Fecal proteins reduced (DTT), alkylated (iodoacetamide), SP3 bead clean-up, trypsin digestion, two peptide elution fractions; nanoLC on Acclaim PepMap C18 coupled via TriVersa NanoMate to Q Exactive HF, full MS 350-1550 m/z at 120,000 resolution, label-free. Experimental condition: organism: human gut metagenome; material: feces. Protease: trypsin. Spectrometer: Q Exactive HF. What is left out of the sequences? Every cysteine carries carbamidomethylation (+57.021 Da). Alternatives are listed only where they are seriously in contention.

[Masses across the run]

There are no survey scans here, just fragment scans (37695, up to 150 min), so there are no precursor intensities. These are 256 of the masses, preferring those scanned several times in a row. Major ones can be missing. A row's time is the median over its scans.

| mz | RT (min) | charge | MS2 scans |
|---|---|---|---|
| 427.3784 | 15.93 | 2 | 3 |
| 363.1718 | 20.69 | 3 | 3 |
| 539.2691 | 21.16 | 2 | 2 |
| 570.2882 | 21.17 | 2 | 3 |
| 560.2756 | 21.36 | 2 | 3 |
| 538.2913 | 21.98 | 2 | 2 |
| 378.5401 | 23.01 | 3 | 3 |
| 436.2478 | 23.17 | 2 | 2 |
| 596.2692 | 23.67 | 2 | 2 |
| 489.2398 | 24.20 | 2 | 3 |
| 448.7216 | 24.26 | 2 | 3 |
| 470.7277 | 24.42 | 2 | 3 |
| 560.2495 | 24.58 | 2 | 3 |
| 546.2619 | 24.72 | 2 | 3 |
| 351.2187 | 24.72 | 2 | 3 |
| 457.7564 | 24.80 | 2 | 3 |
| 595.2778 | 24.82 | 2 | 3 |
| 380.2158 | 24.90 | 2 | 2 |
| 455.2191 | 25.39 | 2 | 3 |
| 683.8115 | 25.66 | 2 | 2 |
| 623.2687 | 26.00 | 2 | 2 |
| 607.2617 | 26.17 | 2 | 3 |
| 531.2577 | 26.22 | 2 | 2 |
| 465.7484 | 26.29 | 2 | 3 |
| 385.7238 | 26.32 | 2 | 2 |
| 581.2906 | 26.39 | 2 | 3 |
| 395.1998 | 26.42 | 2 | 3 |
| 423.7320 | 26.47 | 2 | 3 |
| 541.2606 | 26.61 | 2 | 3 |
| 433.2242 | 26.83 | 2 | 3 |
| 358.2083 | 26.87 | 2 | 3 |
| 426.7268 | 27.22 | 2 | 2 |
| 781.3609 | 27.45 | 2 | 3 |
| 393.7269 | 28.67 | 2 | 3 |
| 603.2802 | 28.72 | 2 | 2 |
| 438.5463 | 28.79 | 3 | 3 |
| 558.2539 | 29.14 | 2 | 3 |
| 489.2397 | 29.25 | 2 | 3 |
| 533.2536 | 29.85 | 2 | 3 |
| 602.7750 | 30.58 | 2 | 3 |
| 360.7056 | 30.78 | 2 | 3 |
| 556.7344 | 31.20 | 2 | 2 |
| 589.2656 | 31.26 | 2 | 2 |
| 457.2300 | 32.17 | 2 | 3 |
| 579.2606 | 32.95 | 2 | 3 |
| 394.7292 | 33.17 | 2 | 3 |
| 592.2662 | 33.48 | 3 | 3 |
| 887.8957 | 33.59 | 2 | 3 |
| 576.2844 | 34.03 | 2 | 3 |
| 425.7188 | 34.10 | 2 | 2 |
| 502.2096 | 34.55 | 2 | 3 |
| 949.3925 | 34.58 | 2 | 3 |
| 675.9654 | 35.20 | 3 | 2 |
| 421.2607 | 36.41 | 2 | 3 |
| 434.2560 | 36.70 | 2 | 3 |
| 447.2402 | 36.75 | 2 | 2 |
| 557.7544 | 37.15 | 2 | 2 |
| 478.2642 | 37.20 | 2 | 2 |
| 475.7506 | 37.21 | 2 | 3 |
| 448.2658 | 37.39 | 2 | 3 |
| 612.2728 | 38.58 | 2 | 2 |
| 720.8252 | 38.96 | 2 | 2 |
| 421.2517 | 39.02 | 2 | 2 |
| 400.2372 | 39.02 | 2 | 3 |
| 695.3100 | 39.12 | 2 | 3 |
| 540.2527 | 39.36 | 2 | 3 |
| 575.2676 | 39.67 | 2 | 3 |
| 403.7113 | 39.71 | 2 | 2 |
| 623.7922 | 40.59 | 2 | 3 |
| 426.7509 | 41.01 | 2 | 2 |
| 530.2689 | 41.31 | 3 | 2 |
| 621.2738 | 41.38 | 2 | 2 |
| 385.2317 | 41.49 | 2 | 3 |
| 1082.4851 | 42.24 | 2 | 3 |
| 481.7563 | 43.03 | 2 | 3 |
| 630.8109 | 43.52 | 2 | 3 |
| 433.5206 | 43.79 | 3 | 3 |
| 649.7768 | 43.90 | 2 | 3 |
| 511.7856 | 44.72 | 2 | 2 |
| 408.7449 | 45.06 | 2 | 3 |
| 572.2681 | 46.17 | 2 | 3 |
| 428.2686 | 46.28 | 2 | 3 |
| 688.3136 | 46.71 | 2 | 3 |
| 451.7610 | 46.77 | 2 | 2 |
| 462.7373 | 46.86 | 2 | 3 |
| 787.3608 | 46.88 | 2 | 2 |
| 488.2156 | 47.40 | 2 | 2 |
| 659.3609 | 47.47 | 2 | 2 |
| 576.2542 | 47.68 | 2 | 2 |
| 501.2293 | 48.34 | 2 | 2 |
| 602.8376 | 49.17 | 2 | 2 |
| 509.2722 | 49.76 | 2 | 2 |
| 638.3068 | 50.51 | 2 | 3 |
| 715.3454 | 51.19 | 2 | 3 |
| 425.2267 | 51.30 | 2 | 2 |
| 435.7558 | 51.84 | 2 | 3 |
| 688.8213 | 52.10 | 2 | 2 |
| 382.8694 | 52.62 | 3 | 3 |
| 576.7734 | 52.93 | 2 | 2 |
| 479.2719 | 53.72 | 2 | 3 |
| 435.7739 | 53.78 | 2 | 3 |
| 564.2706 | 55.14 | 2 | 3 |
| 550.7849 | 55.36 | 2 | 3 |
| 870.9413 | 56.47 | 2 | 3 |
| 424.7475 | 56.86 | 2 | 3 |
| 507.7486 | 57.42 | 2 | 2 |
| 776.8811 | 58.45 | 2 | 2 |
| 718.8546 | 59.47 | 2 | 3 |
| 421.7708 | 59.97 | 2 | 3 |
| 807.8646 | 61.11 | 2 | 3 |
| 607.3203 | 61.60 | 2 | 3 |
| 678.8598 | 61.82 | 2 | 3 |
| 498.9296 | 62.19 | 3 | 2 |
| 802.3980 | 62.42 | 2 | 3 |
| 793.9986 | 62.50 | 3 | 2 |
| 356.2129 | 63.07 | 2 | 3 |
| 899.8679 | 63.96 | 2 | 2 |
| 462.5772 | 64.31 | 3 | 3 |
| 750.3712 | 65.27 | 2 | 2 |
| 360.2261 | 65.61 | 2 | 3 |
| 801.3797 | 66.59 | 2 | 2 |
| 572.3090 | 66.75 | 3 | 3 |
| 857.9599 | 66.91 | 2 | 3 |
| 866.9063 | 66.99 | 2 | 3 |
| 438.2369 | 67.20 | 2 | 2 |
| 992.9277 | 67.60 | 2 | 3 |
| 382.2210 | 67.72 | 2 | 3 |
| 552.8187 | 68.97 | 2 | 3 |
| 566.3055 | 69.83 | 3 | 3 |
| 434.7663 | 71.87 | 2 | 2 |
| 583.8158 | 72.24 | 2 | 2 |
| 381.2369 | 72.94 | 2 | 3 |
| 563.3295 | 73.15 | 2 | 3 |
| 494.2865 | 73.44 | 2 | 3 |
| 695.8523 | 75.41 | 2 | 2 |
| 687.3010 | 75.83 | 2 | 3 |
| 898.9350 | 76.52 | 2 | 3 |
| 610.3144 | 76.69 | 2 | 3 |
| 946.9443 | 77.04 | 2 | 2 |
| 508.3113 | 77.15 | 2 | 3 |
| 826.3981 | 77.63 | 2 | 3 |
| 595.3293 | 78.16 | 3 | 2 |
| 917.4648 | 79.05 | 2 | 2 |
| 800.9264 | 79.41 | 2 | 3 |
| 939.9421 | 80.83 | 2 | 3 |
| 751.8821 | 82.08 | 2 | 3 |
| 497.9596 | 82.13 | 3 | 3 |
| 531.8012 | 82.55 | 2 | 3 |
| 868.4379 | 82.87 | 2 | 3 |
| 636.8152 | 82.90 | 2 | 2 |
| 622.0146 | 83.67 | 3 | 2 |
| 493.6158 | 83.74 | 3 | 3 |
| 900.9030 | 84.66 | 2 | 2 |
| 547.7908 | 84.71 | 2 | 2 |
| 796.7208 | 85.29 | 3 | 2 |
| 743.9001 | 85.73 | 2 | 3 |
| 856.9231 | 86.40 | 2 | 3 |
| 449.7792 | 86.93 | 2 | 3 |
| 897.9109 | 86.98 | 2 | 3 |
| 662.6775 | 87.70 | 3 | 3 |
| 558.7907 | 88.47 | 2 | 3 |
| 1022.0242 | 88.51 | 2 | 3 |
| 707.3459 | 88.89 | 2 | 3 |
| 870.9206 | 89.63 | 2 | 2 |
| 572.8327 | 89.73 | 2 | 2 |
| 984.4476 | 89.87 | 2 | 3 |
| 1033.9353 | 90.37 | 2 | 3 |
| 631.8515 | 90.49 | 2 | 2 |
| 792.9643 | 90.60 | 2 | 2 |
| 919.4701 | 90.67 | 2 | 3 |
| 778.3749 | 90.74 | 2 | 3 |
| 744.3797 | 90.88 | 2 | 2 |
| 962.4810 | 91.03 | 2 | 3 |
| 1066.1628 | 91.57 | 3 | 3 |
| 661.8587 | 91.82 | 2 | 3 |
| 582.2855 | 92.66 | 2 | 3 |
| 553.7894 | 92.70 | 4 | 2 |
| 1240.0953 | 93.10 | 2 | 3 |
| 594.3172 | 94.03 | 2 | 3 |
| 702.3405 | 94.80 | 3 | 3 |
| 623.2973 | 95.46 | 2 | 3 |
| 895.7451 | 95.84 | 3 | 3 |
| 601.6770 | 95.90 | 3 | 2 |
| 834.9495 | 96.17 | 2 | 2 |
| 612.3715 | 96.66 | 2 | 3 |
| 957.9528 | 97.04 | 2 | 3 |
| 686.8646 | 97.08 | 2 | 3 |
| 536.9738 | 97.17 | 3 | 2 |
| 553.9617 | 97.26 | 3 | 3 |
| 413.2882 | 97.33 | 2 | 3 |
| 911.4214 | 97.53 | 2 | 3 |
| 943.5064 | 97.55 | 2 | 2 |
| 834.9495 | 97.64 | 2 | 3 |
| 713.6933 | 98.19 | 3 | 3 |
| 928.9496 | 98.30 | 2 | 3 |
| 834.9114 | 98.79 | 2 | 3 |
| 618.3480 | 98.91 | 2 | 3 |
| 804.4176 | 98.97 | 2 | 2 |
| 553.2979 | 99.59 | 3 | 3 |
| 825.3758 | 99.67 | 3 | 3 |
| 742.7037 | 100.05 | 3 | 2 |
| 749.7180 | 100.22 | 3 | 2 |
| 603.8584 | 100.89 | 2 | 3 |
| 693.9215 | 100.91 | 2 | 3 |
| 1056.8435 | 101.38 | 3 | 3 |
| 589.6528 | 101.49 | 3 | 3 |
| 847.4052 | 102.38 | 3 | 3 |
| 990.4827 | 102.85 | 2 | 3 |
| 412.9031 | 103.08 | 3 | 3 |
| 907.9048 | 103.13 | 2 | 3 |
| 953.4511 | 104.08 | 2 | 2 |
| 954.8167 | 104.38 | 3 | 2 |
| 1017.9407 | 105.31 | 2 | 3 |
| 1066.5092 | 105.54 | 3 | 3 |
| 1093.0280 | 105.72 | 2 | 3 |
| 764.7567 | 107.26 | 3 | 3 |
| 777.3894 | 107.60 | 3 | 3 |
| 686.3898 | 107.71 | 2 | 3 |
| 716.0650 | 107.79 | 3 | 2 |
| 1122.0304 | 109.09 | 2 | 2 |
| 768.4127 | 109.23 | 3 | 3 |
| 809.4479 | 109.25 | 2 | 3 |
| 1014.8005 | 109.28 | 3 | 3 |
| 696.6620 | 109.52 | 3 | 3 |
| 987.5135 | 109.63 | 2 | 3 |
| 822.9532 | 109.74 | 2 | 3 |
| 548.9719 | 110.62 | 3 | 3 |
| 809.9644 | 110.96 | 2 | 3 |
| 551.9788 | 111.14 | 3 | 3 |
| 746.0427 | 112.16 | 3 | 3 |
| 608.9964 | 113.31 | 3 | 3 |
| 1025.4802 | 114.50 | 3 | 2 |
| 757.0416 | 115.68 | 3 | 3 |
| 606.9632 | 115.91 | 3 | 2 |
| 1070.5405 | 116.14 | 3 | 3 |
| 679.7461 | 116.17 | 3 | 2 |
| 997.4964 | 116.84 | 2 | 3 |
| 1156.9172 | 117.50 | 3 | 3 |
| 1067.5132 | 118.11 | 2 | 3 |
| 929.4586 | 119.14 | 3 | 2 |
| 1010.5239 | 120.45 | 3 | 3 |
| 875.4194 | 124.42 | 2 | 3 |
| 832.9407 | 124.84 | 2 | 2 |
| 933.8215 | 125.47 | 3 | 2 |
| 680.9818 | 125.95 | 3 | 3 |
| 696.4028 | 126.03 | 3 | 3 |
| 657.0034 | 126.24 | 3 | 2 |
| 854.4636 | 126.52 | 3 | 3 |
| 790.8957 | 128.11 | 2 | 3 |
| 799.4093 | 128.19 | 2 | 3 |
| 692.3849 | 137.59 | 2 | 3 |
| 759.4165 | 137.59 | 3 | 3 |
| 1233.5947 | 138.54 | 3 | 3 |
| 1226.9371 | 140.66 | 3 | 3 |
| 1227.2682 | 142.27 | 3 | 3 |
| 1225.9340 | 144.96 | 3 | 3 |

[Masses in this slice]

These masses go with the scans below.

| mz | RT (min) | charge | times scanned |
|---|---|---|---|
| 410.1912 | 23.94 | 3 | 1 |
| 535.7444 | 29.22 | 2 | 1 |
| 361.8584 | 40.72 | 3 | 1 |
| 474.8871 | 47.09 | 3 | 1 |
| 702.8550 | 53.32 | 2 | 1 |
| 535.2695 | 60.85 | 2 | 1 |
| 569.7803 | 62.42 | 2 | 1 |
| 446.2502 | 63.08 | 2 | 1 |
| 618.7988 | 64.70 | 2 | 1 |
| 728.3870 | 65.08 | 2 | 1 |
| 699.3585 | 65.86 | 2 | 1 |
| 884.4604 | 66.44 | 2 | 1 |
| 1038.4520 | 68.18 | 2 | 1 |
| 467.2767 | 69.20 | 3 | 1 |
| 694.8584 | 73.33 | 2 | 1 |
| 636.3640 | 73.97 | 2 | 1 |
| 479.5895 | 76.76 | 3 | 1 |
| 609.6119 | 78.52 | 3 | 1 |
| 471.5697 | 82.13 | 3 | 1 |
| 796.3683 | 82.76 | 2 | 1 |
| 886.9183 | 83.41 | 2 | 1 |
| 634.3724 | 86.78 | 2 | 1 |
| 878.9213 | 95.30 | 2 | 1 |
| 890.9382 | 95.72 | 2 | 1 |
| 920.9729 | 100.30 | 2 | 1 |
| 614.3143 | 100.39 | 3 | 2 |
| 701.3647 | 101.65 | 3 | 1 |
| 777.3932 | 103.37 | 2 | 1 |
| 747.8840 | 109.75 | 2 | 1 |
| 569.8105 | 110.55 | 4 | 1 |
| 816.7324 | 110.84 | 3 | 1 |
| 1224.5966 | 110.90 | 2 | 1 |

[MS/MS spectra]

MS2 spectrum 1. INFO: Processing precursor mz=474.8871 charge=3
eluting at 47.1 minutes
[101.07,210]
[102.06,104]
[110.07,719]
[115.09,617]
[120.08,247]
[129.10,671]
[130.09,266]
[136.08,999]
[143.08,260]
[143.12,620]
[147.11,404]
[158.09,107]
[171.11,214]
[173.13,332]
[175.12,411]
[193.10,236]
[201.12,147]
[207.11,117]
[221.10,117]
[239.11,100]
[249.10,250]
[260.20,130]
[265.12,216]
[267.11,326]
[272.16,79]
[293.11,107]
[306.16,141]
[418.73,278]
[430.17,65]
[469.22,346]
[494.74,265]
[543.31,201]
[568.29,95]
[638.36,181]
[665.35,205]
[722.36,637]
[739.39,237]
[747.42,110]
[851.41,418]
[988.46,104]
Rank 1: AAYEHEGPVYMR
Confidence: secure, 99%
Identified fragments: 102.06: immonium E, 110.07: immonium H, 115.09: a_2, 136.08: immonium Y, 143.08: b_2, 158.09: y_1-NH3, 175.12: y_1, 239.11: int(EH-CO), 249.10: int(EH-H2O), 265.12: int(YE-CO), 267.11: int(EH), 293.11: int(YE), 306.16: y_2, 430.17: int(YEH), 469.22: y_3, 494.74: y_8 2+, 568.29: y_4, 665.35: y_5, 722.36: y_6, 851.41: y_7, 988.46: y_8

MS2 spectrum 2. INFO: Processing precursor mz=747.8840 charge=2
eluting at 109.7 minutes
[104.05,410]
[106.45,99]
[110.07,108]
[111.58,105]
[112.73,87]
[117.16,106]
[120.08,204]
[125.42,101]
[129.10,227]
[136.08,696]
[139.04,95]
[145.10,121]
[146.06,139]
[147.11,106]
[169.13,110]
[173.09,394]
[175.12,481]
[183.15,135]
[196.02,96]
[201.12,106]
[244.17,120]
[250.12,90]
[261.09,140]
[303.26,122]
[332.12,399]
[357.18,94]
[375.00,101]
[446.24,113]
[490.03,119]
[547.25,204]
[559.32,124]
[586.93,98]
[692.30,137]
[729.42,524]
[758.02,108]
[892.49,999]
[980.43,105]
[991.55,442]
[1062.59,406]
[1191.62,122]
Rank 1: TAMEAVYGLLGVDR
Confidence: secure, 99%
Identified fragments: 104.05: immonium M, 136.08: immonium Y, 145.10: a_2, 173.09: b_2, 175.12: y_1, 261.09: int(ME), 332.12: int(AME), 446.24: y_4, 559.32: y_5, 729.42: y_7, 892.49: y_8, 991.55: y_9, 1062.59: y_10, 1191.62: y_11

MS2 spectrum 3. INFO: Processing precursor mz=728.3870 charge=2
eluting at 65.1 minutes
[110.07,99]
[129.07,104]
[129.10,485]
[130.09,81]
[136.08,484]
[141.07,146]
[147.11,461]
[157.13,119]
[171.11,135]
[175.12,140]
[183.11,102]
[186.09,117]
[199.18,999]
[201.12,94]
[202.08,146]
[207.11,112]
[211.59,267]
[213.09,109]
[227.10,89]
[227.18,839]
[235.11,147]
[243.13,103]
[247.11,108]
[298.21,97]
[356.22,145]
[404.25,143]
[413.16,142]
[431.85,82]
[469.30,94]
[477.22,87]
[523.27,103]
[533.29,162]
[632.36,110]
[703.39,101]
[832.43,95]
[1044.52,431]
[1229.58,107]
Rank 1: LLANPDEAVEGTVK
Confidence: secure, 99%
Identified fragments: 129.10: y_1-H2O, 130.09: y_1-NH3, 147.11: y_1, 171.11: int(AV), 183.11: int(TV-H2O), 186.09: int(AN), 199.18: a_2, 201.12: int(TV), 213.09: int(PD), 227.18: b_2, 298.21: b_3, 404.25: y_4, 413.16: int(PDEA), 533.29: y_5, 632.36: y_6, 703.39: y_7, 832.43: y_8, 1044.52: y_10, 1229.58: y_12

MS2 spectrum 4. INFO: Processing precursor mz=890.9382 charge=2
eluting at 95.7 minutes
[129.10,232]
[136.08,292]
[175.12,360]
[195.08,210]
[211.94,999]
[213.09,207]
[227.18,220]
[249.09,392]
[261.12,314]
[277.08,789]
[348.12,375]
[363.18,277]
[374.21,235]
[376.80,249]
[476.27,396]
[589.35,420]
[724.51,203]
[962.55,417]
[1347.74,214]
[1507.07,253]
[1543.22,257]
Rank 1: M(ox)EANLEDPYILITDK
Confidence: probable, 90%
Identified fragments: 129.10: y_1-H2O, 136.08: immonium Y, 213.09: b_2-CH4SO, 227.18: int(IL), 249.09: a_2, 261.12: int(PY), 277.08: b_2, 348.12: b_3, 363.18: y_3, 374.21: int(PYI), 476.27: y_4, 589.35: y_5, 962.55: y_8

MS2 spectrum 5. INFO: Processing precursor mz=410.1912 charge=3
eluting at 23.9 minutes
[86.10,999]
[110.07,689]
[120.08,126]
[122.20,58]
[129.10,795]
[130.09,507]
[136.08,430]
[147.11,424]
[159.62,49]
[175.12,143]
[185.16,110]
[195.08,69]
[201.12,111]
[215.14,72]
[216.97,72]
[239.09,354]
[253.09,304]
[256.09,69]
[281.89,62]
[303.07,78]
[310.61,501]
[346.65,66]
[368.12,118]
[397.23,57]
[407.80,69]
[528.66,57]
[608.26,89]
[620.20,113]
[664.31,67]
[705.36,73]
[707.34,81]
Rank 1: HDDHDVYTVK
Confidence: probable, 90%
Identified fragments: 110.07: immonium H, 129.10: y_1-H2O, 130.09: y_1-NH3, 136.08: immonium Y, 147.11: y_1, 201.12: int(TV), 253.09: b_2, 310.61: b_5 2+, 368.12: b_3, 620.20: b_5

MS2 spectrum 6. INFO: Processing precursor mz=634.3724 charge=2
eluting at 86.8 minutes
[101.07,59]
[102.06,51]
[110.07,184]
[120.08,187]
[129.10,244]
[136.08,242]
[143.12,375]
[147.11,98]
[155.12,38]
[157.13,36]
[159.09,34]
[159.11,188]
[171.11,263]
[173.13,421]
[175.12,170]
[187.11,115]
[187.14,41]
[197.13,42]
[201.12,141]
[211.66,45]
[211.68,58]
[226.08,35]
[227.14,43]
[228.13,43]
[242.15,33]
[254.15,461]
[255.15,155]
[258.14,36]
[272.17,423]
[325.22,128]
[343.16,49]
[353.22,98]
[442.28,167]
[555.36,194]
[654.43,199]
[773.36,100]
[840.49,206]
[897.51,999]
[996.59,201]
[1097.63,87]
Rank 1: GLTVGGEVIGIPR
Confidence: secure, 99%
Identified fragments: 102.06: immonium E, 143.12: a_2, 171.11: b_2, 173.13: int(TV-CO), 175.12: y_1, 201.12: int(TV), 254.15: b_3-H2O, 255.15: y_2-NH3, 258.14: int(TVG), 343.16: int(VGGE), 353.22: b_4-H2O, 442.28: y_4, 555.36: y_5, 654.43: y_6, 840.49: y_8, 897.51: y_9, 1097.63: y_11

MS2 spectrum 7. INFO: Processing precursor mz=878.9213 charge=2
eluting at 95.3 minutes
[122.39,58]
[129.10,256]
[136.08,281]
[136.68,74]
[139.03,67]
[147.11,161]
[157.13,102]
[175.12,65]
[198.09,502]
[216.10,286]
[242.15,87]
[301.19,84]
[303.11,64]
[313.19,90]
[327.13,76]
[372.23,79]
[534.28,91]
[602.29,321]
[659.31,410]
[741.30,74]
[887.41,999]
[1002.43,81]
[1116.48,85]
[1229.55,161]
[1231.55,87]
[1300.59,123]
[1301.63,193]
Rank 1: GSALQALNDPMGPWGDK
Confidence: secure, 99%
Identified fragments: 129.10: y_1-H2O, 147.11: y_1, 198.09: b_3-H2O, 216.10: b_3, 242.15: int(LQ), 313.19: int(ALQ), 602.29: y_5, 659.31: y_6, 887.41: y_8, 1002.43: y_9, 1116.48: y_10, 1229.55: y_11, 1300.59: y_12

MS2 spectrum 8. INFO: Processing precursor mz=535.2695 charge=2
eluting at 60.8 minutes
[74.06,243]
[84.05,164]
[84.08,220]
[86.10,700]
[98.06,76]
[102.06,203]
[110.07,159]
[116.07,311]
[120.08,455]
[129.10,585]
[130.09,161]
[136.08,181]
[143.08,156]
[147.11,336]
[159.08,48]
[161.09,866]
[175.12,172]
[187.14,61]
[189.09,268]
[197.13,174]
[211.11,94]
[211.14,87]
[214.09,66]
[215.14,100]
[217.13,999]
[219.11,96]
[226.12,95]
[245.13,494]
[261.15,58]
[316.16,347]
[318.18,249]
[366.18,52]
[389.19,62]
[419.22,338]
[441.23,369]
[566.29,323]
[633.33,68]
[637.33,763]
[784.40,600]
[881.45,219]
Rank 1: TSPFAFTGNK
Confidence: secure, 99%
Identified fragments: 74.06: a_1, 84.08: immonium K-NH3, 120.08: immonium F, 129.10: y_1-H2O, 130.09: y_1-NH3, 147.11: y_1, 159.08: int(TG), 161.09: a_2, 189.09: b_2, 217.13: int(PF-CO), 219.11: int(FA), 245.13: int(PF), 261.15: y_2, 316.16: int(PFA), 318.18: y_3, 366.18: int(FAF), 419.22: y_4, 441.23: y_8 2+, 566.29: y_5, 637.33: y_6, 784.40: y_7, 881.45: y_8

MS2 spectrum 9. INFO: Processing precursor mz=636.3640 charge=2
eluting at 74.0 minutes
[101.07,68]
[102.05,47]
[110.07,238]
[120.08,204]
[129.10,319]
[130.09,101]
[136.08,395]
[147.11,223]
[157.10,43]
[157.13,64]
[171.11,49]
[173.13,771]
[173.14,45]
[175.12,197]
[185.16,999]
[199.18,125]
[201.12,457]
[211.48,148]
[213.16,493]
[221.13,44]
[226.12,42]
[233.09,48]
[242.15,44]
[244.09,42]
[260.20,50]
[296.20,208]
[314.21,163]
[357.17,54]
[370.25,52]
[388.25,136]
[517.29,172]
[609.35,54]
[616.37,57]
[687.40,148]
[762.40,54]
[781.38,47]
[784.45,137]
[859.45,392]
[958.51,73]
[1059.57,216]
Rank 1: IVTVGDAVEQIK
Confidence: secure, 99%
Identified fragments: 101.07: immonium Q, 102.05: immonium E, 129.10: y_1-H2O, 130.09: y_1-NH3, 147.11: y_1, 157.10: int(VG), 171.11: int(AV), 173.13: int(VT-CO), 185.16: a_2, 201.12: int(VT), 213.16: b_2, 242.15: int(QI), 244.09: int(GDA), 260.20: y_2, 296.20: b_3-H2O, 314.21: b_3, 357.17: int(VEQ), 370.25: y_3-H2O, 388.25: y_3, 517.29: y_4, 616.37: y_5, 687.40: y_6, 859.45: y_8, 958.51: y_9, 1059.57: y_10

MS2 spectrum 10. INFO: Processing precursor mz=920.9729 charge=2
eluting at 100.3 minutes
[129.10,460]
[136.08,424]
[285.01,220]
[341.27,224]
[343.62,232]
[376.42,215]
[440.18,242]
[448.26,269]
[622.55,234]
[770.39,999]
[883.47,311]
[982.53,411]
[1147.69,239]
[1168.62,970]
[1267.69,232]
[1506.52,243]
Rank 1: ATSENAVWVLPHDFVR
Confidence: probable, 90%
Identified fragments: 770.39: y_6, 883.47: y_7, 982.53: y_8, 1168.62: y_9, 1267.69: y_10

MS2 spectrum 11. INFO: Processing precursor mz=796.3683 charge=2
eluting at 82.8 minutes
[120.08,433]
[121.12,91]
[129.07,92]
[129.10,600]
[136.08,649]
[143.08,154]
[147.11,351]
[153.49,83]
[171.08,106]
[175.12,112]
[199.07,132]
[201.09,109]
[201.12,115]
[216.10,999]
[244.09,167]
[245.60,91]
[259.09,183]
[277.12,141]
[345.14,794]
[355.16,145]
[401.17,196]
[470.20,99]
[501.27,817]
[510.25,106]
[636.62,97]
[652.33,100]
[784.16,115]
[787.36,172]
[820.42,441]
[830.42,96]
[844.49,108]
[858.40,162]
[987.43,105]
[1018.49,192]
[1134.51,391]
Rank 1: TNEIFEANYDFTK
Confidence: secure, 99%
Identified fragments: 120.08: immonium F, 129.10: y_1-H2O, 136.08: immonium Y, 147.11: y_1, 199.07: b_2-NH3, 201.09: int(EA), 216.10: b_2, 244.09: int(NE), 277.12: int(FE), 345.14: b_3, 510.25: y_4, 787.36: y_6, 858.40: y_7, 987.43: y_8, 1134.51: y_9

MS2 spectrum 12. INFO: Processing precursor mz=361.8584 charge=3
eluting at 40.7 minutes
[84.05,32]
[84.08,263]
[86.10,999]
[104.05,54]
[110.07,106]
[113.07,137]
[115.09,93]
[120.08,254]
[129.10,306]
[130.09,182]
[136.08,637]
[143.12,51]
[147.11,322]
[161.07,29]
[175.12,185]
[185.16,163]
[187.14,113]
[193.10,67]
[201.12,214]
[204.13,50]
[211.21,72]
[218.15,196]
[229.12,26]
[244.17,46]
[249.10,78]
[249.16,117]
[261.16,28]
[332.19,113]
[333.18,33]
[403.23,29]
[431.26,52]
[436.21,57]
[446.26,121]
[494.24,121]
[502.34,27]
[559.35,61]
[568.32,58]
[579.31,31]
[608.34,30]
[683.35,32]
Rank 1: VLGMDHVAGGK
Confidence: secure, 99%
Identified fragments: 84.08: immonium K-NH3, 86.10: immonium L/I, 104.05: immonium M, 110.07: immonium H, 129.10: y_1-H2O, 130.09: y_1-NH3, 147.11: y_1, 185.16: a_2, 204.13: y_2, 261.16: y_3, 332.19: y_4, 431.26: y_5, 436.21: y_9 2+, 568.32: y_6, 683.35: y_7

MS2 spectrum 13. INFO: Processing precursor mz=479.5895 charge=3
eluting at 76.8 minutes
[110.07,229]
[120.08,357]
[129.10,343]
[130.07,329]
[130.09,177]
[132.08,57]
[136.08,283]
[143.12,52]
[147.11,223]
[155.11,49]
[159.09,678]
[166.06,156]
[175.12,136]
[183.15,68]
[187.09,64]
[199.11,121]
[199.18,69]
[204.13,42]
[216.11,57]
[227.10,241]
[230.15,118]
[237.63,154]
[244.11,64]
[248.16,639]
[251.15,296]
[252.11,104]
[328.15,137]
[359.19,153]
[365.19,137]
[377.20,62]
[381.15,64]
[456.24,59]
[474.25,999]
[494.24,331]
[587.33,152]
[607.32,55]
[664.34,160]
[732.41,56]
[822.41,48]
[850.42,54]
Rank 1: IHNELGWLPETK
Confidence: secure, 99%
Identified fragments: 110.07: immonium H, 129.10: y_1-H2O, 130.09: y_1-NH3, 147.11: y_1, 159.09: immonium W, 199.11: int(PE-CO), 216.11: int(GW-CO), 227.10: int(PE), 230.15: y_2-H2O, 237.63: y_4 2+, 244.11: int(GW), 248.16: y_2, 251.15: b_2, 252.11: int(HN), 328.15: int(PET), 359.19: y_3-H2O, 365.19: b_3, 377.20: y_3, 381.15: int(HNE), 456.24: y_4-H2O, 474.25: y_4, 494.24: b_4, 587.33: y_5, 607.32: b_5, 664.34: b_6, 850.42: b_7

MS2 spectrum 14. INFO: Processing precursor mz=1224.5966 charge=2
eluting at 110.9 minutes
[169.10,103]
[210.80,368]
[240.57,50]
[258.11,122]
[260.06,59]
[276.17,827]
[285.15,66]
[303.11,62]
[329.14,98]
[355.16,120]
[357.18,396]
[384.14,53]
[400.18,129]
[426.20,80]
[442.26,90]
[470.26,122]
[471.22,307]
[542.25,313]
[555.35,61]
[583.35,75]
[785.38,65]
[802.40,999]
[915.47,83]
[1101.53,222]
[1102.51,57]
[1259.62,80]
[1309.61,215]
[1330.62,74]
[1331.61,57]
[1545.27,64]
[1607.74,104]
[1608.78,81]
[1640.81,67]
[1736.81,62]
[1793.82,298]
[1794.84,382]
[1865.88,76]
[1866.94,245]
Rank 1: AADAAAAIGEGLQSFCIPGSVADTR
Confidence: probable, 90%
Identified fragments: 258.11: b_3, 276.17: y_2, 285.15: int(AAAA), 329.14: b_4, 357.18: int(IGEG), 400.18: b_5, 471.22: b_6, 542.25: b_7, 785.38: y_8-NH3, 802.40: y_8, 915.47: y_9, 1309.61: y_12, 1607.74: y_15, 1736.81: y_16, 1793.82: y_17, 1794.84: y_17 iso1

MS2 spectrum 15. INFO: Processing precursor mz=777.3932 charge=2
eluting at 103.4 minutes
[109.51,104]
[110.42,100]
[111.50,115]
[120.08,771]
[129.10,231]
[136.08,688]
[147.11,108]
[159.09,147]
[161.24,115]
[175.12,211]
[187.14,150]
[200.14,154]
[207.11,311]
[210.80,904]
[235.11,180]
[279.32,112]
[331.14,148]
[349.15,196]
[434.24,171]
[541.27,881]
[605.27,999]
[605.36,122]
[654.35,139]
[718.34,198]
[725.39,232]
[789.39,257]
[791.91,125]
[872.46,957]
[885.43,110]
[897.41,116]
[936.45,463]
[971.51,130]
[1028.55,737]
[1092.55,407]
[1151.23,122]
Rank 1: SFGGIGVFAIPEM(ox)GR
Confidence: secure, 99%
Identified fragments: 120.08: immonium F, 175.12: y_1, 207.11: a_2, 235.11: b_2, 331.14: b_4-H2O, 349.15: b_4, 605.27: y_5, 654.35: y_6-CH4SO, 718.34: y_6, 725.39: y_7-CH4SO, 789.39: y_7, 872.46: y_8-CH4SO, 936.45: y_8, 1028.55: b_11-H2O, 1092.55: y_10

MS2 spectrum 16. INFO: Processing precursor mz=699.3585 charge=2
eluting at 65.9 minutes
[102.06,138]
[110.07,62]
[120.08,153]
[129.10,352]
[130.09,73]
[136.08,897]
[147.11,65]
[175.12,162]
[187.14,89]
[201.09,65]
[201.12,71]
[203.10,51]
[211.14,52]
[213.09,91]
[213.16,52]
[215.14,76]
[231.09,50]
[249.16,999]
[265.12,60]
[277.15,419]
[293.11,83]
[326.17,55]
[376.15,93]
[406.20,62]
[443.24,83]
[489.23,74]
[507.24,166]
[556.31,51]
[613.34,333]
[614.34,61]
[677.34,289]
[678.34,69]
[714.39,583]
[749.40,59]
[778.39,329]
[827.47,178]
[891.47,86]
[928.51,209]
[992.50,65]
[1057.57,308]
Rank 1: LYETLTGIQM(ox)GR
Confidence: secure, 99%
Identified fragments: 102.06: immonium E, 136.08: immonium Y, 175.12: y_1, 187.14: int(TL-CO), 203.10: int(ET-CO), 213.09: int(ET-H2O), 215.14: int(TL), 231.09: int(ET), 249.16: a_2, 265.12: int(YE-CO), 277.15: b_2, 293.11: int(YE), 406.20: b_3, 489.23: b_4-H2O, 507.24: b_4, 556.31: y_5-CH4SO, 677.34: y_6, 778.39: b_7, 827.47: y_8-CH4SO, 891.47: b_8, 928.51: y_9-CH4SO, 992.50: y_9

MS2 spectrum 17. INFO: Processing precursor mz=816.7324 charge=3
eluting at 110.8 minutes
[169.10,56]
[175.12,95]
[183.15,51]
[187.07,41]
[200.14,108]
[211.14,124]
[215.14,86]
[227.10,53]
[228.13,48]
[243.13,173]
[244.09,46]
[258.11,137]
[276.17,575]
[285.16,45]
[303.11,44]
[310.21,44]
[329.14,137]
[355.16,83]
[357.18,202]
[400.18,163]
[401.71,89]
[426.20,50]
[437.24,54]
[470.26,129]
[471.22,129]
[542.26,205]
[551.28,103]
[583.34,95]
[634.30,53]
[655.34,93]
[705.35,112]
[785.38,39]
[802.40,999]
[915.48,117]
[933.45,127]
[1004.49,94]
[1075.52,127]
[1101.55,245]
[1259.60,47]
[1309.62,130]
Same neutral mass as scan 14, at another charge and at about the same time. Recurring here: scan 14's b_4, b_5, b_6, b_7, y_2, y_8, y_9 and y_12.
Rank 1: AADAAAAIGEGLQSFCIPGSVADTR
Confidence: secure, 99%
Identified fragments: 175.12: y_1, 183.15: int(IP-CO), 187.07: int(AD), 211.14: int(IP), 244.09: int(GEG), 258.11: b_3, 276.17: y_2, 285.16: int(AAAA), 329.14: b_4, 357.18: int(IGEG), 400.18: b_5, 401.71: y_8 2+, 471.22: b_6, 542.26: b_7, 655.34: b_8, 705.35: y_7, 785.38: y_8-NH3, 802.40: y_8, 915.48: y_9, 1075.52: y_10, 1309.62: y_12

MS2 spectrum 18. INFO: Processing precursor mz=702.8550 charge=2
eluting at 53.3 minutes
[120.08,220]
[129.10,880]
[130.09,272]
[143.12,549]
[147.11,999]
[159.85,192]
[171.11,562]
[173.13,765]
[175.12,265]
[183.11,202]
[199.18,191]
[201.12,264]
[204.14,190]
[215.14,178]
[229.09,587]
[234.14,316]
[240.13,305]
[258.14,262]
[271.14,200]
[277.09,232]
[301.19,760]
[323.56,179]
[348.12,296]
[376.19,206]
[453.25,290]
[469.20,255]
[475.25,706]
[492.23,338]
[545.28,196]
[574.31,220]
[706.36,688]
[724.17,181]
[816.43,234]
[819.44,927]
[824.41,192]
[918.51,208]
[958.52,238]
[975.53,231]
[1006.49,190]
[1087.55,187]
Rank 1: AVM(ox)EAAIEVAQEK
Confidence: secure, 99%
Identified fragments: 129.10: y_1-H2O, 130.09: y_1-NH3, 143.12: a_2, 147.11: y_1, 171.11: b_2, 258.14: y_2-H2O, 348.12: int(M(ox)EA), 475.25: y_4, 574.31: y_5, 816.43: y_7, 958.52: y_9, 1087.55: y_10

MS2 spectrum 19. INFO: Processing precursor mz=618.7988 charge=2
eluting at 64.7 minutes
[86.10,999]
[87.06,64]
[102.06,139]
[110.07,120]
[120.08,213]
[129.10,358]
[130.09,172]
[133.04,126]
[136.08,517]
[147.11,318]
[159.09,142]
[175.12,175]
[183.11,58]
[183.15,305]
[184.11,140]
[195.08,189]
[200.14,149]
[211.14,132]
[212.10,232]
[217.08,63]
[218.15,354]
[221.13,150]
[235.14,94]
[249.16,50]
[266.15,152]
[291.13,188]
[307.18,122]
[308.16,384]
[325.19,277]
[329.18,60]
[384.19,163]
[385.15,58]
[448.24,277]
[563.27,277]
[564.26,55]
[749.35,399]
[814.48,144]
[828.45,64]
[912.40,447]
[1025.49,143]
Rank 1: NPLYWDTEAK
Confidence: secure, 99%
Identified fragments: 86.10: immonium L/I, 87.06: a_1, 102.06: immonium E, 129.10: y_1-H2O, 130.09: y_1-NH3, 136.08: immonium Y, 147.11: y_1, 159.09: immonium W, 183.15: int(PL-CO), 184.11: a_2, 195.08: b_2-NH3, 200.14: y_2-H2O, 211.14: int(PL), 212.10: b_2, 217.08: int(DT), 218.15: y_2, 307.18: b_3-H2O, 308.16: b_3-NH3, 325.19: b_3, 329.18: y_3-H2O, 448.24: y_4, 563.27: y_5, 749.35: y_6, 912.40: y_7, 1025.49: y_8

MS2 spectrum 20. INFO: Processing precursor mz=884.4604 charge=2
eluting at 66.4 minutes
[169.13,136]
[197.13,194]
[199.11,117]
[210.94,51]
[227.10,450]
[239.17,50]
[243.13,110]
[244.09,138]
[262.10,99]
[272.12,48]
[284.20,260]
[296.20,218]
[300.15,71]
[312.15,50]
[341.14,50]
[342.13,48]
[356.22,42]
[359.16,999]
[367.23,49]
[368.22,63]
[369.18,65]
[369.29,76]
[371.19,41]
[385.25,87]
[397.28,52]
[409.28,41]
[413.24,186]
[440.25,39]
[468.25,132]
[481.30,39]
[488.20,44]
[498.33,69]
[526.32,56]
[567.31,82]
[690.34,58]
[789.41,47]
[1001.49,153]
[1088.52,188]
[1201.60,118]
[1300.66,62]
Rank 1: VGDPVVISPDVTNEQAK
Confidence: secure, 99%
Identified fragments: 272.12: b_3, 369.18: b_4, 440.25: a_5, 468.25: b_5, 567.31: b_6, 690.34: y_6, 789.41: y_7, 1001.49: y_9, 1088.52: y_10, 1201.60: y_11, 1300.66: y_12

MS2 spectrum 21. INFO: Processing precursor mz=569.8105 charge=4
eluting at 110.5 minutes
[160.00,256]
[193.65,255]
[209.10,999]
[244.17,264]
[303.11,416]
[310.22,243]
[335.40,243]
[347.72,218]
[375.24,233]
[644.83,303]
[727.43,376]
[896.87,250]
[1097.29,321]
Rank 1: AHPDWTIKPEIM(ox)IPLVGDVK at M+1
Confidence: uncertain, 55%
Not ruled out: something unlisted (uncertain, 45%)
Identified fragments: 209.10: b_2, 644.83: b_11 2+, 727.43: y_7

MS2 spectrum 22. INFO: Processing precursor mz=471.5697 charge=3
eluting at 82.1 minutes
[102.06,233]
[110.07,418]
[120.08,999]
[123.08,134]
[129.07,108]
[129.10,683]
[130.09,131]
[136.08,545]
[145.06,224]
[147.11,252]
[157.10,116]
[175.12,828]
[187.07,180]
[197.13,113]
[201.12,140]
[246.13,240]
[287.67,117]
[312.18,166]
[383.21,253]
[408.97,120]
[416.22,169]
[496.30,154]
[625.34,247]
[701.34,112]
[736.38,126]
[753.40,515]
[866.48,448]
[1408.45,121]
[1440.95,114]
Rank 1: SGECILQELAHR
Confidence: secure, 99%
Identified fragments: 102.06: immonium E, 110.07: immonium H, 145.06: b_2, 175.12: y_1, 187.07: int(GE), 312.18: y_2, 383.21: y_3, 496.30: y_4, 625.34: y_5, 736.38: y_6-NH3, 753.40: y_6, 866.48: y_7

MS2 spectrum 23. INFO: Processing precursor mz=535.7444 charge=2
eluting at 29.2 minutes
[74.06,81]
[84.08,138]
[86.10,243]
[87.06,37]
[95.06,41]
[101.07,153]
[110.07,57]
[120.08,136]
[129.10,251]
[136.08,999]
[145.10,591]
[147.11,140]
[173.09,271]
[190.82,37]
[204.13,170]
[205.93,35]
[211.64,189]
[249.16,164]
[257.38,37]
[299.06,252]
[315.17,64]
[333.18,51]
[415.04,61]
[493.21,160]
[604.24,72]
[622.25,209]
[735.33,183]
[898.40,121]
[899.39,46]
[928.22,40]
Rank 1: TAYIECEGK
Confidence: secure, 99%
Identified fragments: 74.06: a_1, 84.08: immonium K-NH3, 86.10: immonium L/I, 129.10: y_1-H2O, 136.08: immonium Y, 145.10: a_2, 147.11: y_1, 173.09: b_2, 204.13: y_2, 315.17: y_3-H2O, 333.18: y_3, 493.21: y_4, 604.24: y_5-H2O, 622.25: y_5, 735.33: y_6, 898.40: y_7

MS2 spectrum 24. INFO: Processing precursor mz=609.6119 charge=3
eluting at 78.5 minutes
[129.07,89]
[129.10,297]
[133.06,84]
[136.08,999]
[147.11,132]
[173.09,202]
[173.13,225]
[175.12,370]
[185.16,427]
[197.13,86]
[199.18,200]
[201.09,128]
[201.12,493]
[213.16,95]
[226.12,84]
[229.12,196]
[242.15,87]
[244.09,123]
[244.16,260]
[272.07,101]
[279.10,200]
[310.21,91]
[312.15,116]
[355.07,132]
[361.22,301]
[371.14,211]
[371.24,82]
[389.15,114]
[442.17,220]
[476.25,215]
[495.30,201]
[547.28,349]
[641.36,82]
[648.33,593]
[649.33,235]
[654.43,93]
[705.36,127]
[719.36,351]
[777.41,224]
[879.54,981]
Rank 1: ECVAEIYDQATADSVR
Confidence: probable, 90%
Identified fragments: 136.08: immonium Y, 175.12: y_1, 272.07: b_2-H2O, 361.22: y_3, 371.14: b_3-H2O, 389.15: b_3, 442.17: b_4-H2O, 476.25: y_4, 547.28: y_5, 648.33: y_6, 719.36: y_7

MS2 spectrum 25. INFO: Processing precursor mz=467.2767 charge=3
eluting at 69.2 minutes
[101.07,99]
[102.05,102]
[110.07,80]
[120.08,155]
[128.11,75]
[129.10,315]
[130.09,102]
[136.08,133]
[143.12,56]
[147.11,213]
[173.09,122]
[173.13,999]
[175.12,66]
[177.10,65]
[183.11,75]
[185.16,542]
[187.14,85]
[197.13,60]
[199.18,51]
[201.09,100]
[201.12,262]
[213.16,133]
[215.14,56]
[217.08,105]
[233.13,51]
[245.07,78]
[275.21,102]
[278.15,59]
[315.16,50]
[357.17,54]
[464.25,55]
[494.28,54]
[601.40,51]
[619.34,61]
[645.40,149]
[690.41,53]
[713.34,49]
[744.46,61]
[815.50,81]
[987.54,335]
Relative to scan 9, this peptide measures about 128.09 Da heavier. Recurring here: that scan's b_2 and y_1. Moved by the same mass: scan 9's y_4 to 645.40 (y_5 here), y_5 to 744.46 (y_6 here), y_6 to 815.50 (y_7 here), y_8 to 987.54 (y_9 here).
Rank 1: IVTVGDAVEQIKK
Confidence: secure, 99%
Identified fragments: 101.07: immonium Q, 102.05: immonium E, 129.10: y_1-H2O, 130.09: y_1-NH3, 147.11: y_1, 185.16: a_2, 213.16: b_2, 275.21: y_2, 357.17: int(VEQ), 494.28: y_9 2+, 645.40: y_5, 744.46: y_6, 815.50: y_7, 987.54: y_9

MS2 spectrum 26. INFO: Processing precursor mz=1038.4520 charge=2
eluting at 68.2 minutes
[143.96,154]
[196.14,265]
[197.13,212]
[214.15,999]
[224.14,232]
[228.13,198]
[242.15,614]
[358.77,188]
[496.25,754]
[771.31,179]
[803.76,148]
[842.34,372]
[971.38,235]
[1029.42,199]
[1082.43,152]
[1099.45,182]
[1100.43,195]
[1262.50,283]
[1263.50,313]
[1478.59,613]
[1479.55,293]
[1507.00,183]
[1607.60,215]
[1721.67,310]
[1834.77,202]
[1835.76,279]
Rank 1: QILNESEYQEACDTYGR
Confidence: secure, 99%
Identified fragments: 214.15: a_2, 224.14: b_2-H2O, 228.13: int(LN), 242.15: b_2, 496.25: y_4, 771.31: y_6, 842.34: y_7, 971.38: y_8, 1082.43: y_9-NH3, 1099.45: y_9, 1262.50: y_10, 1263.50: y_10 iso1, 1478.59: y_12, 1607.60: y_13, 1721.67: y_14, 1834.77: y_15, 1835.76: y_15 iso1

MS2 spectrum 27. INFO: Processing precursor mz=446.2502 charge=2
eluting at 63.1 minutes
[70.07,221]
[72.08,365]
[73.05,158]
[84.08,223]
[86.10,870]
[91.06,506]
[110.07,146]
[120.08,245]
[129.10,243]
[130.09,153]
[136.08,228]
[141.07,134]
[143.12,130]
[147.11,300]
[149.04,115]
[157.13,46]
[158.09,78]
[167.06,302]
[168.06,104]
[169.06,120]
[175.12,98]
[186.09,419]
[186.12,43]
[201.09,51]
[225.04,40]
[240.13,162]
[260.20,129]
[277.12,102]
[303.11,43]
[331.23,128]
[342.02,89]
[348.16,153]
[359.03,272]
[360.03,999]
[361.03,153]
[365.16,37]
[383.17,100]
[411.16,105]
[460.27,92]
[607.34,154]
Rank 1: ANVFEAIK
Confidence: secure, 98%
Identified fragments: 72.08: immonium V, 84.08: immonium K-NH3, 86.10: immonium L/I, 120.08: immonium F, 129.10: y_1-H2O, 130.09: y_1-NH3, 147.11: y_1, 158.09: a_2, 169.06: b_2-NH3, 186.09: b_2, 260.20: y_2, 331.23: y_3, 460.27: y_4, 607.34: y_5

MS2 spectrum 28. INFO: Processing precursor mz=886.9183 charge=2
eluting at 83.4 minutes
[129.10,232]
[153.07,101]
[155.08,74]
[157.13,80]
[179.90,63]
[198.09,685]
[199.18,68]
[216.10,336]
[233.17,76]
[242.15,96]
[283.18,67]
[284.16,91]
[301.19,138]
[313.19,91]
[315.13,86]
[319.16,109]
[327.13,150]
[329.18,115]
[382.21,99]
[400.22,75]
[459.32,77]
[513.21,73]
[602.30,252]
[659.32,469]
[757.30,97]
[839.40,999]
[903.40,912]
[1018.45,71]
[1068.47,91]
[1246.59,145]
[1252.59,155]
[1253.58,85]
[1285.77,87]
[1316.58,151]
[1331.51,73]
Relative to scan 7, the neutral mass is about 15.99 Da heavier. Recurring here: scan 7's b_3, y_5 and y_6. Shifted by that mass: scan 7's y_8 to 903.40, y_12 to 1316.58.
Rank 1: GSALQALNDPM(ox)GPWGDK
Confidence: probable, 90%
Identified fragments: 129.10: y_1-H2O, 155.08: int(GP), 198.09: b_3-H2O, 216.10: b_3, 242.15: int(LQ), 301.19: a_4, 313.19: int(ALQ), 319.16: y_3, 327.13: int(NDP), 329.18: b_4, 400.22: int(SALQ), 602.30: y_5, 659.32: y_6, 839.40: y_8-CH4SO, 903.40: y_8, 1068.47: y_10-CH4SO, 1252.59: y_12-CH4SO, 1316.58: y_12

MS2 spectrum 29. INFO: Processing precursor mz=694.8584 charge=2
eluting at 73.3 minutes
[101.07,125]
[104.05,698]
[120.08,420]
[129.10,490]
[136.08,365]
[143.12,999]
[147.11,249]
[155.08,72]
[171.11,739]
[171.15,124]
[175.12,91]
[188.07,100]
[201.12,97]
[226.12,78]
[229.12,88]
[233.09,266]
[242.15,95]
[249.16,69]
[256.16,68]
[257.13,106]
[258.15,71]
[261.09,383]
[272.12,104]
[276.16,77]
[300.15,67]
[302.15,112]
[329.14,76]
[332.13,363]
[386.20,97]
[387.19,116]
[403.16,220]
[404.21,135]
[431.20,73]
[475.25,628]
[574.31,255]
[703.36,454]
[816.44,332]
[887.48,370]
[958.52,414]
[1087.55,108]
Relative to scan 18, the neutral mass is about 15.99 Da lighter. The peaks in common include that scan's b_2, y_1, y_4, y_5, y_7, y_9 and y_10.
Rank 1: AVMEAAIEVAQEK
Confidence: secure, 99%
Identified fragments: 101.07: immonium Q, 104.05: immonium M, 129.10: y_1-H2O, 143.12: a_2, 147.11: y_1, 171.11: b_2, 201.12: int(EV-CO), 229.12: int(EV), 233.09: int(ME-CO), 256.16: int(AAI), 258.15: y_2-H2O, 261.09: int(ME), 272.12: int(EAA), 276.16: y_2, 300.15: int(EVA), 302.15: b_3, 329.14: int(AQE), 332.13: int(MEA), 386.20: y_3-H2O, 387.19: y_3-NH3, 403.16: int(MEAA), 404.21: y_3, 431.20: b_4, 475.25: y_4, 574.31: y_5, 703.36: y_6, 816.44: y_7, 887.48: y_8, 958.52: y_9, 1087.55: y_10

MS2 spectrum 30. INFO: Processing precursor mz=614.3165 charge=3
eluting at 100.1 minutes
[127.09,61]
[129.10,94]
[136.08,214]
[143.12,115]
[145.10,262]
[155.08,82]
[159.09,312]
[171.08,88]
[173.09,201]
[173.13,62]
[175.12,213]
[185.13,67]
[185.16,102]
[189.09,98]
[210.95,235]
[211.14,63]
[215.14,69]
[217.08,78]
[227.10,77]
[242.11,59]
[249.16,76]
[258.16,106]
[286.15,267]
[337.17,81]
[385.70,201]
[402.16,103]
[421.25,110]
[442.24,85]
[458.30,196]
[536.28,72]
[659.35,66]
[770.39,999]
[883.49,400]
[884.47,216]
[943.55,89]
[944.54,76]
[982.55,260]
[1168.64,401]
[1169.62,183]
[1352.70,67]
The same neutral mass as scan 10, in a different charge state and at about the same time. The peaks in common include that scan's y_6, y_7, y_8 and y_9.
Rank 1: ATSENAVWVLPHDFVR
Confidence: secure, 99%
Identified fragments: 145.10: a_2, 155.08: b_2-H2O, 159.09: immonium W, 171.08: int(TS-H2O), 173.09: b_2, 175.12: y_1, 189.09: int(TS), 211.14: int(LP), 217.08: int(SE), 242.11: b_3-H2O, 258.16: int(VW-CO), 286.15: int(VW), 337.17: y_5 2+, 385.70: y_6 2+, 402.16: int(SENA), 421.25: y_3, 442.24: y_7 2+, 536.28: y_4, 770.39: y_6, 883.49: y_7, 982.55: y_8, 1168.64: y_9

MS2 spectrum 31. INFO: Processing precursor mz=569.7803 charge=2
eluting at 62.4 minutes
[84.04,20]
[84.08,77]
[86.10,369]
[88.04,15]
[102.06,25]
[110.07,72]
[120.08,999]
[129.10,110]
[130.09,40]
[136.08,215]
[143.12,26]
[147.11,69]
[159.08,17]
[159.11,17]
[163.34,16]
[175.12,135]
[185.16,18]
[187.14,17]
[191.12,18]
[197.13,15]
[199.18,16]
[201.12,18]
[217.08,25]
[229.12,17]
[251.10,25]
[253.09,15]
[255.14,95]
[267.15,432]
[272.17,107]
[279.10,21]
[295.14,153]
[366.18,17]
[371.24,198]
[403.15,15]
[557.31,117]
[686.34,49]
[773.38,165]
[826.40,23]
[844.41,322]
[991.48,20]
Rank 1: FFASEADVPR
Confidence: secure, 99%
Identified fragments: 84.04: immonium E-H2O, 88.04: immonium D, 102.06: immonium E, 120.08: immonium F, 159.08: int(AS), 175.12: y_1, 197.13: int(VP), 217.08: int(SE), 255.14: y_2-NH3, 267.15: a_2, 272.17: y_2, 295.14: b_2, 366.18: b_3, 371.24: y_3, 557.31: y_5, 686.34: y_6, 773.38: y_7, 826.40: y_8-H2O, 844.41: y_8, 991.48: y_9

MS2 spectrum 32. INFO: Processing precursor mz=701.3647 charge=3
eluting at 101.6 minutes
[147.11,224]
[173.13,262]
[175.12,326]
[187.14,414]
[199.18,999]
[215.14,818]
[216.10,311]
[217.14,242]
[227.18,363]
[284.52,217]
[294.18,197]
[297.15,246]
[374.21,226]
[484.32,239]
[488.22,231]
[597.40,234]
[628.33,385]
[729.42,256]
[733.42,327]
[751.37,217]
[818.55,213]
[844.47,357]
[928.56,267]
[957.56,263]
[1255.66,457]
Rank 1: no confident match

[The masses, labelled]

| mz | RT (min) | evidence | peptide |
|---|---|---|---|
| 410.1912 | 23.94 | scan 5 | HDDHDVYTVK |
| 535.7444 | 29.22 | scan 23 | TAYIECEGK |
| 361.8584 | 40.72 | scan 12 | VLGMDHVAGGK |
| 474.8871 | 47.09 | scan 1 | AAYEHEGPVYMR |
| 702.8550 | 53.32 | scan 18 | AVM(ox)EAAIEVAQEK |
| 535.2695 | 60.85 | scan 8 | TSPFAFTGNK |
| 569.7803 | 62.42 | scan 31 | FFASEADVPR |
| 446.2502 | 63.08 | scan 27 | ANVFEAIK |
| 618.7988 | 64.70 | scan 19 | NPLYWDTEAK |
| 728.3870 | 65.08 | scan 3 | LLANPDEAVEGTVK |
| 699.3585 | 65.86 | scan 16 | LYETLTGIQM(ox)GR |
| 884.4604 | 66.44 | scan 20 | VGDPVVISPDVTNEQAK |
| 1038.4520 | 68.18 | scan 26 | QILNESEYQEACDTYGR |
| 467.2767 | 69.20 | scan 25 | IVTVGDAVEQIKK |
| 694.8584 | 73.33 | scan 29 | AVMEAAIEVAQEK |
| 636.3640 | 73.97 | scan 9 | IVTVGDAVEQIK |
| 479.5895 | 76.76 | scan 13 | IHNELGWLPETK |
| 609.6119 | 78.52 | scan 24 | ECVAEIYDQATADSVR |
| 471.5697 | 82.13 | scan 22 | SGECILQELAHR |
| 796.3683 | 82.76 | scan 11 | TNEIFEANYDFTK |
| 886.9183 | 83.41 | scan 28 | GSALQALNDPM(ox)GPWGDK |
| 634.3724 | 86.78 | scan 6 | GLTVGGEVIGIPR |
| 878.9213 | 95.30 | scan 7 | GSALQALNDPMGPWGDK |
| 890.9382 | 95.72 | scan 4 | M(ox)EANLEDPYILITDK |
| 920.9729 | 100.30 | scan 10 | ATSENAVWVLPHDFVR |
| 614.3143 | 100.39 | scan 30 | ATSENAVWVLPHDFVR |
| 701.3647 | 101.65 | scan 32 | no label |
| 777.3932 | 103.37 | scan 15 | SFGGIGVFAIPEM(ox)GR |
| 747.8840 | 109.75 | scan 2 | TAMEAVYGLLGVDR |
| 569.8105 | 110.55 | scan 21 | AHPDWTIKPEIM(ox)IPLVGDVK at M+1 (uncertain) |
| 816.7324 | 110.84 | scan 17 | AADAAAAIGEGLQSFCIPGSVADTR |
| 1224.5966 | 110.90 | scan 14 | AADAAAAIGEGLQSFCIPGSVADTR |